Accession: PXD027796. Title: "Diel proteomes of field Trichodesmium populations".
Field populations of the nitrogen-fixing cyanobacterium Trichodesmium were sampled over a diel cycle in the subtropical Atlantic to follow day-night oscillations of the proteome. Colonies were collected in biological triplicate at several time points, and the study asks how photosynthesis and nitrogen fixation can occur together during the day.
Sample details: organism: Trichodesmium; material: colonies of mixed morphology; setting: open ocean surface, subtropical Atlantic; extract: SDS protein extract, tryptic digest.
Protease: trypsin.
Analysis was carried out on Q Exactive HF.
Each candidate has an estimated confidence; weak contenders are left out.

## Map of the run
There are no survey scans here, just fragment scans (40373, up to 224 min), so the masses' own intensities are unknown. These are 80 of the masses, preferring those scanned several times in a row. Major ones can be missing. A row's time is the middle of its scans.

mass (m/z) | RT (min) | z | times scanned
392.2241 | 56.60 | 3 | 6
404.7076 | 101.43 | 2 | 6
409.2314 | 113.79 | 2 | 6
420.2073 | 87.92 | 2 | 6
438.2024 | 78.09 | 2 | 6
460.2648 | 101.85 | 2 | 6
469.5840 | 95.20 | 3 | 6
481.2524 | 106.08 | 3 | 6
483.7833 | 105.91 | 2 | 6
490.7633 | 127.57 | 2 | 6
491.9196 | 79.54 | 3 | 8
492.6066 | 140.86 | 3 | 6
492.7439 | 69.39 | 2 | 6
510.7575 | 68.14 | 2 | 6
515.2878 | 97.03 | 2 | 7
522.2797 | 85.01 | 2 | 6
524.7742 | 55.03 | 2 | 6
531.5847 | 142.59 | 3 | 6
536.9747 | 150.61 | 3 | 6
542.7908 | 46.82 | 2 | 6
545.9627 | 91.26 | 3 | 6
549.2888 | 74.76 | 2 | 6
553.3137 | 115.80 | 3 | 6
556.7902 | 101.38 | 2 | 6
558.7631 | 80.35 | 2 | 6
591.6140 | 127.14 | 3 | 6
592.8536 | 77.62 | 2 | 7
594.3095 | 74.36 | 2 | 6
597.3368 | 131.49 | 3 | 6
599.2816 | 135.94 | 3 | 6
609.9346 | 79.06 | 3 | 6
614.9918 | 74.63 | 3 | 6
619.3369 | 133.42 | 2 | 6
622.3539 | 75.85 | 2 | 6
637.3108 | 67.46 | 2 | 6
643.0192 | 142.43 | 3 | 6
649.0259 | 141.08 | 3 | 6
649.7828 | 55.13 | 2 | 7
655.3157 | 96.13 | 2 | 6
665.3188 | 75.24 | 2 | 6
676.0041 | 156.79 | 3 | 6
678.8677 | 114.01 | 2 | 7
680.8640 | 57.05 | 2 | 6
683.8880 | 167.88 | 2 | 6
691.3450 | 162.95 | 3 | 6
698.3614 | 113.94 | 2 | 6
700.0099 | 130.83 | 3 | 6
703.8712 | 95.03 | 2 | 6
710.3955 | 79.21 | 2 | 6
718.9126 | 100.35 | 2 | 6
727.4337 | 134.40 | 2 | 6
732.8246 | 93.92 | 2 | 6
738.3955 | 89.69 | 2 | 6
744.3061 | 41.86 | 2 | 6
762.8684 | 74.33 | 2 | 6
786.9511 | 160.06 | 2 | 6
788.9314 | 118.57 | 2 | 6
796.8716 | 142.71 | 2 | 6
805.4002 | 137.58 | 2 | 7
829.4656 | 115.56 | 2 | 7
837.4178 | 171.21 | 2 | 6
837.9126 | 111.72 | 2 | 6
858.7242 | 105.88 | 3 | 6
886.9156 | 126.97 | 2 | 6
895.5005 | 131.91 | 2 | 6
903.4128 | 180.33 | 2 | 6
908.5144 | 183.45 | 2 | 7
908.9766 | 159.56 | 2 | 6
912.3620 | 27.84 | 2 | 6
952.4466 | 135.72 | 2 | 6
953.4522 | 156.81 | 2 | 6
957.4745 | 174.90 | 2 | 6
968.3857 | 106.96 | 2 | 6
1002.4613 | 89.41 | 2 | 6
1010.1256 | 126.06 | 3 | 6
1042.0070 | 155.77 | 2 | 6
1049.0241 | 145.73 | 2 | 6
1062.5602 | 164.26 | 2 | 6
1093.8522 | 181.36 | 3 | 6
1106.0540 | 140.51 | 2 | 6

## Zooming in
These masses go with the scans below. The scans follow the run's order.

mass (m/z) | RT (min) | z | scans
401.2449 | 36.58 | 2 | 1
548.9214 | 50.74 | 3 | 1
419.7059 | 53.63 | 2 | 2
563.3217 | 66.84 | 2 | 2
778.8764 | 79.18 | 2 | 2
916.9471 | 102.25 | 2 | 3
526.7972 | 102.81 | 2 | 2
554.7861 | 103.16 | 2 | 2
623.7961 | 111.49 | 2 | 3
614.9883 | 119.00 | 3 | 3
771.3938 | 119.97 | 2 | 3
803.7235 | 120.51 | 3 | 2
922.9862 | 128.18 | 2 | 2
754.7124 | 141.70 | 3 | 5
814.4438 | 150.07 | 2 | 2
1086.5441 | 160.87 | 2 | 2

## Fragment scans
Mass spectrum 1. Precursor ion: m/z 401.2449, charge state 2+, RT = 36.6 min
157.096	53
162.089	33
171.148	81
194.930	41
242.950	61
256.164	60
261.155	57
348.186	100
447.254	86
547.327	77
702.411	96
Suggested sequence: VGVVVSNK
P(correct): 99%
Peak assignments: y3 (348.186), y7 (702.411), y4 (447.254), b3 (256.164), y2 (261.155), b2 (157.096)

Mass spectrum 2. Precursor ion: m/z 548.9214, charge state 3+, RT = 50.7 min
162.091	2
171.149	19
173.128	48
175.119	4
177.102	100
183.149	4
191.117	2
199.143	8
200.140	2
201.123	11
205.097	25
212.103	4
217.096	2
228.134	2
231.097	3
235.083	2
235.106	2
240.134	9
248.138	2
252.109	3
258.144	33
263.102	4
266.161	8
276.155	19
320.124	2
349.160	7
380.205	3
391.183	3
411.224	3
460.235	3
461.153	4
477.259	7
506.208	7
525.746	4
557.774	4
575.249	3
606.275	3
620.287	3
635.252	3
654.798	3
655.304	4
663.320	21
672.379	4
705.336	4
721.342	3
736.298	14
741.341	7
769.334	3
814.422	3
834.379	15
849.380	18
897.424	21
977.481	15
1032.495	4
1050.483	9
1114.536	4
Suggested sequence: GFDPNHKITEDDEK
P(correct): 99%
Peak assignments: a2 (177.102), y2-H2O (258.144), b2 (205.097), y11^2 (663.320), y2 (276.155), y7 (849.380), y8 (977.481), y6 (736.298), int. HK (266.161), y4 (506.208), int. PNHK (477.259), int. PNH (349.160), int. FD (263.102), y9^2 (557.774), int. PN (212.103), int. TEDD (461.153), y9 (1114.536), int. NHK (380.205), int. NH (252.109), y3 (391.183), int. TE (231.097), y10-NH3^2 (606.275), y5 (635.252), b3 (320.124), int. FD-CO (235.106)

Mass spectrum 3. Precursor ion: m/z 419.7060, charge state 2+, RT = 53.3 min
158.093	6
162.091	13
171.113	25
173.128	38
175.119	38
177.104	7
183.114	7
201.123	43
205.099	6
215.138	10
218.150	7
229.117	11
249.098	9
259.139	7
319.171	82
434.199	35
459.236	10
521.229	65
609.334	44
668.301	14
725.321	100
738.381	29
Suggested sequence: IGFSDGSR
P(correct): 99%
Peak assignments: y7 (725.321), y3 (319.171), y5 (521.229), y1 (175.119), y4 (434.199), b2 (171.113), y6 (668.301), int. GF-CO (177.104), y1-NH3 (158.093), int. GF (205.099)

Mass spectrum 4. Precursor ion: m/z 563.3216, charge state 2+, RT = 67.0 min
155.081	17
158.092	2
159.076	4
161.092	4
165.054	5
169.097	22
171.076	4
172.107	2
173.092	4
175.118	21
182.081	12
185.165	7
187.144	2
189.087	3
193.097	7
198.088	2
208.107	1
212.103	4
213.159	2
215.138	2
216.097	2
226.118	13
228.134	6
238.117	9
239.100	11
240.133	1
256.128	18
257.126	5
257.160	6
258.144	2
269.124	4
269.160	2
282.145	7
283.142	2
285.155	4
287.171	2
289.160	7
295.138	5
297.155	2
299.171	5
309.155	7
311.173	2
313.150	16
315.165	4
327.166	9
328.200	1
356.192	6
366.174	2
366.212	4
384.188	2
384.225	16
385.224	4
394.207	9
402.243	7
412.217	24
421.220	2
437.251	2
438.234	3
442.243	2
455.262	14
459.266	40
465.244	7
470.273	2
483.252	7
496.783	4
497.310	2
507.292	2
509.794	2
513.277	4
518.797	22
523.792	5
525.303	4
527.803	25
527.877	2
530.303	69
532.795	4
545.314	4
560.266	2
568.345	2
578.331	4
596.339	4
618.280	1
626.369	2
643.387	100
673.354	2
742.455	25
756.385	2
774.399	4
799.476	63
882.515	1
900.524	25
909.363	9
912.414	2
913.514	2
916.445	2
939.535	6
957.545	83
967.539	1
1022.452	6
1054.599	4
Suggested sequence: APGTGVIAGGAVR
P(correct): 99%
Peak assignments: y7 (643.387), y11 (957.545), y6 (530.303), y9 (799.476), y5 (459.266), y8 (742.455), y10 (900.524), y12^2 (527.803), int. PGTGV (412.217), y12-H2O^2 (518.797), b2 (169.097), y1 (175.118), int. PGT (256.128), int. PG (155.081), int. PGTG (313.150), a6 (455.262), b3 (226.118), int. PGT-H2O (238.117), b4 (327.166), b4-H2O (309.155), b6 (483.252), y4 (402.243), b6-H2O (465.244), int. VI-CO (185.165), a5 (356.192), y11-H2O (939.535), y2-NH3 (257.160), int. GAV (228.134), a4 (299.171), y12 (1054.599), int. GT (159.076), int. PGTGVI (525.303), int. GTGV (315.165), int. GGAV (285.155), b7 (596.339), y6-NH3 (513.277), b7-H2O (578.331), b5 (384.188), y1-NH3 (158.092), int. TGV (258.144), b5-H2O (366.174), y5-NH3 (442.243), y11-H2O^2 (470.273), int. GTG-H2O (198.088), int. GTG (216.097), int. VI (213.159), a7 (568.345), y10-H2O (882.515), int. TGV-H2O (240.133), b3-H2O (208.107), y3-NH3 (328.200)

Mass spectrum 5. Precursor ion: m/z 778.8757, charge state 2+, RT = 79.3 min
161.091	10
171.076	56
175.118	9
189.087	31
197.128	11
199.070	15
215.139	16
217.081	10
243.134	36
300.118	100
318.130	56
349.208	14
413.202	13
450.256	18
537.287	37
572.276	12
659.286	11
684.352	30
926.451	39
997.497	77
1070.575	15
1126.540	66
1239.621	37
Suggested sequence: TSELEANQFSTTTK
P(correct): 99%
Peak assignments: b3-H2O (300.118), y9 (997.497), y10 (1126.540), b3 (318.130), b2-H2O (171.076), y8 (926.451), y11 (1239.621), y5 (537.287), int. EL (243.134), b2 (189.087), y6 (684.352), y4 (450.256), int. EL-CO (215.139), int. SE-H2O (199.070), y3 (349.208), b4-H2O (413.202), a2 (161.091), int. SE (217.081)

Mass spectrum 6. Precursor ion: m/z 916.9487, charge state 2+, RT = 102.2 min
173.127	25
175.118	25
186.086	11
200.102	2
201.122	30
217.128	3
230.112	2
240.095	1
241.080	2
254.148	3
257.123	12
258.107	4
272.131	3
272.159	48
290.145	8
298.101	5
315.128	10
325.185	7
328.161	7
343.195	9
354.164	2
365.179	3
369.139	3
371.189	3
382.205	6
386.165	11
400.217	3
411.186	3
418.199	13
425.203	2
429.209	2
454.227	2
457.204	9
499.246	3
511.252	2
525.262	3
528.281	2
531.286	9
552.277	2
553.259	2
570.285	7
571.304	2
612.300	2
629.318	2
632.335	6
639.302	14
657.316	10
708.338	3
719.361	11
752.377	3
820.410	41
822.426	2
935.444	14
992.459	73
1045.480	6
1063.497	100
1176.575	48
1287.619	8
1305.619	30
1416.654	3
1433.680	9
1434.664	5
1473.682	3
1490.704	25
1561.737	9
Suggested sequence: no confident match

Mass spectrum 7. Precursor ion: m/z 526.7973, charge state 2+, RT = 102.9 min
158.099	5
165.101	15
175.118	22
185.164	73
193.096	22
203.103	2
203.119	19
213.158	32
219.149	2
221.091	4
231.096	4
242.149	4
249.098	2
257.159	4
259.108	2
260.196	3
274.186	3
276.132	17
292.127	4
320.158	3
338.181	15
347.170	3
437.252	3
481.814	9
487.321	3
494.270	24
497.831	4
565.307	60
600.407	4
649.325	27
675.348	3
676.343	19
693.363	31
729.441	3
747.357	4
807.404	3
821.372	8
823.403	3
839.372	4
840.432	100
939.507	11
Suggested sequence: IVFQAGYVR
P(correct): 99%
Peak assignments: y7 (840.432), a2 (185.164), y5 (565.307), b2 (213.158), y6 (693.363), y4 (494.270), int. GY-CO (193.096), y1 (175.118), y6-NH3 (676.343), int. FQ (276.132), y8 (939.507), int. AGY (292.127), int. GY (221.091), y2-NH3 (257.159), y2 (274.186), y7-NH3 (823.403), y3 (437.252), int. FQA (347.170), int. GYV (320.158)

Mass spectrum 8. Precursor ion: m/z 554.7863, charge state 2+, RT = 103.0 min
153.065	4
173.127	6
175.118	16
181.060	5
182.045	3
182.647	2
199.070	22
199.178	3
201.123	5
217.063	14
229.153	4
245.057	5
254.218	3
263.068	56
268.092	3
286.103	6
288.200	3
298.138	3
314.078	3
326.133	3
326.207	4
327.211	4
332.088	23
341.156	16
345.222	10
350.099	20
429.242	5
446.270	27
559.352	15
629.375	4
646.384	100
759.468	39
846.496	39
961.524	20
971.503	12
Suggested sequence: M[Oxidation]DSISITGIR
P(correct): 99%
Peak assignments: y6 (646.384), b2 (263.068), y8 (846.496), y7 (759.468), y4 (446.270), b3-H2O (332.088), b2-CH4SO (199.070), y9 (961.524), b3 (350.099), y1 (175.118), y5 (559.352), y3 (345.222), b3-CH4SO (286.103), int. SI-CO (173.127), b2-H2O (245.057), int. SI (201.123), y4-NH3 (429.242), y3-H2O (327.211), y2 (288.200)

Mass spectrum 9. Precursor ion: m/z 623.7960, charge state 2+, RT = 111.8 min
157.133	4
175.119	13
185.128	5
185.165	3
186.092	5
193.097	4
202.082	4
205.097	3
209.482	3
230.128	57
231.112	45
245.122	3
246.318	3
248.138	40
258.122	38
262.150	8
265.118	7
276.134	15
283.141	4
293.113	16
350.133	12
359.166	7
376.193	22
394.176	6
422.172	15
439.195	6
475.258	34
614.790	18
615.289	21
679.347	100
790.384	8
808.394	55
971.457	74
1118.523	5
Suggested sequence: QFYEGFVNSR
P(correct): 99%
Peak assignments: y6 (679.347), y8 (971.457), y7 (808.394), a2 (248.138), b2-H2O (258.122), y4 (475.258), y3 (376.193), precursor-NH3^2 (615.289), precursor-H2O^2 (614.790), int. YE (293.113), b2 (276.134), b3-NH3 (422.172), y1 (175.119), int. YEG (350.133), y2 (262.150), y7-H2O (790.384), int. YE-CO (265.118), y3-NH3 (359.166), b3 (439.195), y9 (1118.523), int. NS (202.082), y2-NH3 (245.122), int. GF (205.097)

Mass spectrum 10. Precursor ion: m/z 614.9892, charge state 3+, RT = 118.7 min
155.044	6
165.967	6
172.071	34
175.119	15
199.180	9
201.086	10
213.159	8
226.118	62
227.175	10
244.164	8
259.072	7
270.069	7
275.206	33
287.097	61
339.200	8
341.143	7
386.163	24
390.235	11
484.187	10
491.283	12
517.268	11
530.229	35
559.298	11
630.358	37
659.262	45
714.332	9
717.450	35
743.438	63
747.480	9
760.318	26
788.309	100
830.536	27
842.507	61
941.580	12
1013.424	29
Suggested sequence: M[Oxidation]E[Dehydrated]ASLEEPQILITDKK
P(correct): 35%
Other contenders: M[Oxidation]EASLE[Dehydrated]EPQILITDKK (prob. 25%); M[Oxidation]EASLEE[Dehydrated]PQILITDKK (prob. 20%); M[Oxidation]EAS[Dehydrated]LEEPQILITDKK (prob. 10%)
Peak assignments under the best match: b7 (788.309), int. PQ (226.118), b6 (659.262), b5 (530.229), y6 (717.450), y2 (275.206), b9 (1013.424), y7 (830.536), a7 (760.318), y8-NH3 (941.580), y4 (491.283), y3 (390.235), int. IL (227.175), int. IL-CO (199.180), int. PQI (339.200), b2 (259.072)

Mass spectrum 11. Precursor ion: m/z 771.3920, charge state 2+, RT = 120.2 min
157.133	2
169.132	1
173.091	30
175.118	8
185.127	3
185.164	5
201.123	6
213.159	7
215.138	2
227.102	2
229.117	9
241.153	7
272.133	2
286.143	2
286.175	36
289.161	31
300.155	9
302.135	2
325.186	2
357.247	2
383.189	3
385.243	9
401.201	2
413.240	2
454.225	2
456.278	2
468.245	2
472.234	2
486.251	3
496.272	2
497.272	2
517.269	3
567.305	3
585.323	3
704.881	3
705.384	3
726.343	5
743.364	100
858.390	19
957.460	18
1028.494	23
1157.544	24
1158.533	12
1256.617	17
Suggested sequence: TAIVEAVDPELDNR
P(correct): 99%
Peak assignments: y6 (743.364), b3 (286.175), y2 (289.161), b2 (173.091), y10 (1157.544), y9 (1028.494), y7 (858.390), y8 (957.460), y11 (1256.617), int. VEA (300.155), b4 (385.243), int. VE (229.117), y1 (175.118), int. IV (213.159), int. VE-CO (201.123), y6-NH3 (726.343), int. IV-CO (185.164), y4 (517.269), int. AVDP (383.189), b6-H2O (567.305), int. AI (185.127), b6 (585.323), int. AIVE (413.240), a4 (357.247), int. PE (227.102), y2-NH3 (272.133), b5-H2O (496.272), int. AI-CO (157.133)

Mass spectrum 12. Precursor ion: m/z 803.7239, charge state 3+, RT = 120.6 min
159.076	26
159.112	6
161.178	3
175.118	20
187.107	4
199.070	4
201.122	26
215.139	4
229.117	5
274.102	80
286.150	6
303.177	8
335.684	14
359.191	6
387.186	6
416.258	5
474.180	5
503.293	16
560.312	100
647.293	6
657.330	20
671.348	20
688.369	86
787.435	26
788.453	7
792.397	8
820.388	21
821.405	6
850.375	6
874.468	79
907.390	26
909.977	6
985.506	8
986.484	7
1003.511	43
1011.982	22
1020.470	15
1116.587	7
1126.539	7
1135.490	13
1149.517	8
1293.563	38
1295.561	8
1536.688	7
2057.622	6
Suggested sequence: SADLGGRYPSSSDLESVQGSLQR
P(correct): 99%
Peak assignments: y5 (560.312), y6 (688.369), b3 (274.102), y8 (874.468), y9 (1003.511), b13 (1293.563), int. SL (201.122), b2 (159.076), y7 (787.435), y19^2 (1011.982), b8 (820.388), y6-NH3 (671.348), b7 (657.330), y1 (175.118), y4 (503.293), y6-H2O^2 (335.684), y9-H2O (985.506), a8 (792.397), y2 (303.177), y10 (1116.587), y9-NH3 (986.484), a4 (359.191), b4 (387.186), b13^2 (647.293), y2-NH3 (286.150), int. SV-CO (159.112), int. PSSSD (474.180), y3 (416.258), int. DL (229.117), int. SV (187.107)

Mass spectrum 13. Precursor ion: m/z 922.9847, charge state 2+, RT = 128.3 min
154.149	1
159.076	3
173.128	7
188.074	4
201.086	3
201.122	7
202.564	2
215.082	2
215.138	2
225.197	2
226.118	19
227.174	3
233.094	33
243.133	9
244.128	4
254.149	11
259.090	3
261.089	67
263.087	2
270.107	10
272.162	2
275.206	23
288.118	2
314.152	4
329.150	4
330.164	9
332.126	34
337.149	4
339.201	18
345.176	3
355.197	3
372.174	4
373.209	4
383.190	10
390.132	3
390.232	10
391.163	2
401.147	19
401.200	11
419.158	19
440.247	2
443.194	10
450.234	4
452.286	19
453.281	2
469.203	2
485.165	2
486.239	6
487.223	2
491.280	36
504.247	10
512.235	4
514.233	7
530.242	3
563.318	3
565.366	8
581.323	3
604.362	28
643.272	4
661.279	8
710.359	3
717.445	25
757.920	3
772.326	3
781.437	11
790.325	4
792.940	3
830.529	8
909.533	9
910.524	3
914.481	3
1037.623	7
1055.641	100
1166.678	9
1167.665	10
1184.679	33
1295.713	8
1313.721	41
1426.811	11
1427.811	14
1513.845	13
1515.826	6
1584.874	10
Suggested sequence: MEASLEEPQILITDKK
P(correct): 99%
Peak assignments: y9 (1055.641), b2 (261.089), y11 (1313.721), y4 (491.280), b3 (332.126), y10 (1184.679), a2 (233.094), y5 (604.362), y6 (717.445), y2 (275.206), b4-H2O (401.147), int. PQ (226.118), int. PQIL (452.286), b4 (419.158), int. PQI (339.201), y12 M+1 (1427.811), y13 (1513.845), y12 (1426.811), int. EASL (401.200), y3 (390.232), int. EAS-H2O (270.107), y14 (1584.874), y10-NH3 (1167.665), int. LE (243.133), int. SLE (330.164), y10-H2O (1166.678), y11-H2O (1295.713), y7 (830.529), int. PQILI (565.366), b6 (661.279), int. SL-CO (173.128), int. SL (201.122), b5-H2O (514.233), y9-H2O (1037.623), int. LEE (372.174), b6-H2O (643.272), int. DK (244.128), b7 (790.325), y3-NH3 (373.209), int. AS (159.076), int. IL (227.174), y14^2 (792.940), int. EE (259.090), int. TDK (345.176), int. EA (201.086), int. EAS (288.118), a4 (391.163), int. IT (215.138)

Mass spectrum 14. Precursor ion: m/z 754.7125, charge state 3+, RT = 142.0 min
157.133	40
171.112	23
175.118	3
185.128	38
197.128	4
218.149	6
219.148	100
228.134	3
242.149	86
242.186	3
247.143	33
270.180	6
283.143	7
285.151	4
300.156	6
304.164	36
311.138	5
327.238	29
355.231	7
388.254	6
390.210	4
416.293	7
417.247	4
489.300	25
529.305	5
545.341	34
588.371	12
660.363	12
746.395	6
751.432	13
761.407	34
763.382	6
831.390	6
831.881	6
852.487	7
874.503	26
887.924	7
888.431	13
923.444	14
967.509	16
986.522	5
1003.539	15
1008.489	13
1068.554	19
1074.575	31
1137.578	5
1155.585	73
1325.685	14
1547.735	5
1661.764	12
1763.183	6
Suggested sequence: no peptide assigned

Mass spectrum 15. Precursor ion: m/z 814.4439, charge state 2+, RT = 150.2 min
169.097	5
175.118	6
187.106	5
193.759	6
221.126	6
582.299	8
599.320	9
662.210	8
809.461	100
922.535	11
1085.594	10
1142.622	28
Suggested sequence: VSADLGYIPLPNNVR
P(correct): 99%
Peak assignments: y7 (809.461), y10 (1142.622), y8 (922.535), y9 (1085.594), y5 (599.320), y5-NH3 (582.299), y1 (175.118), b2 (187.106), b2-H2O (169.097)

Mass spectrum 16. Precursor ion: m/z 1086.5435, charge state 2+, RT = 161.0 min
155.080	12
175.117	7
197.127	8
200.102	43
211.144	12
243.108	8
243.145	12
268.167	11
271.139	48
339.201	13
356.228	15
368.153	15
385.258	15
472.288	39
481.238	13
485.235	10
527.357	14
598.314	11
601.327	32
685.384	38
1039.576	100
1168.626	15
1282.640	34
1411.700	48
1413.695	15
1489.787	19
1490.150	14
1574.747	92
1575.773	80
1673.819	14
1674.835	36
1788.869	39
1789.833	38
Suggested sequence: AGAALDVYENEPLEVESPLR
P(correct): 99%
Peak assignments: y9 (1039.576), y13 (1574.747), b4 (271.139), y12 (1411.700), b3 (200.102), y4 (472.288), y15 (1788.869), y11 (1282.640), y5 (601.327), y3 (385.258), y10 (1168.626), y14 (1673.819), b6-H2O (481.238), a4 (243.145), int. PL (211.144), b7 (598.314), y1 (175.117)

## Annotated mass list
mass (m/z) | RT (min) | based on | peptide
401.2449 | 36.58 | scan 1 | VGVVVSNK
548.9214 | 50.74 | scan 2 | GFDPNHKITEDDEK
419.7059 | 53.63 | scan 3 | IGFSDGSR
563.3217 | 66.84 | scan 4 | APGTGVIAGGAVR
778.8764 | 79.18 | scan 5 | TSELEANQFSTTTK
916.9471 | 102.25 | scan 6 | unlabelled
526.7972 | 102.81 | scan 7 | IVFQAGYVR
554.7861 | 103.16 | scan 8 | M[Oxidation]DSISITGIR
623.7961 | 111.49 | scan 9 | QFYEGFVNSR
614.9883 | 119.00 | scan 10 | M[Oxidation]E[Dehydrated]ASLEEPQILITDKK (site uncertain)
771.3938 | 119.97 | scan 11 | TAIVEAVDPELDNR
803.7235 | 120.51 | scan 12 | SADLGGRYPSSSDLESVQGSLQR
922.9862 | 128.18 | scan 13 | MEASLEEPQILITDKK
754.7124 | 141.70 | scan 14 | unlabelled
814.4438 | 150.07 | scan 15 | VSADLGYIPLPNNVR
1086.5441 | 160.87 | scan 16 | AGAALDVYENEPLEVESPLR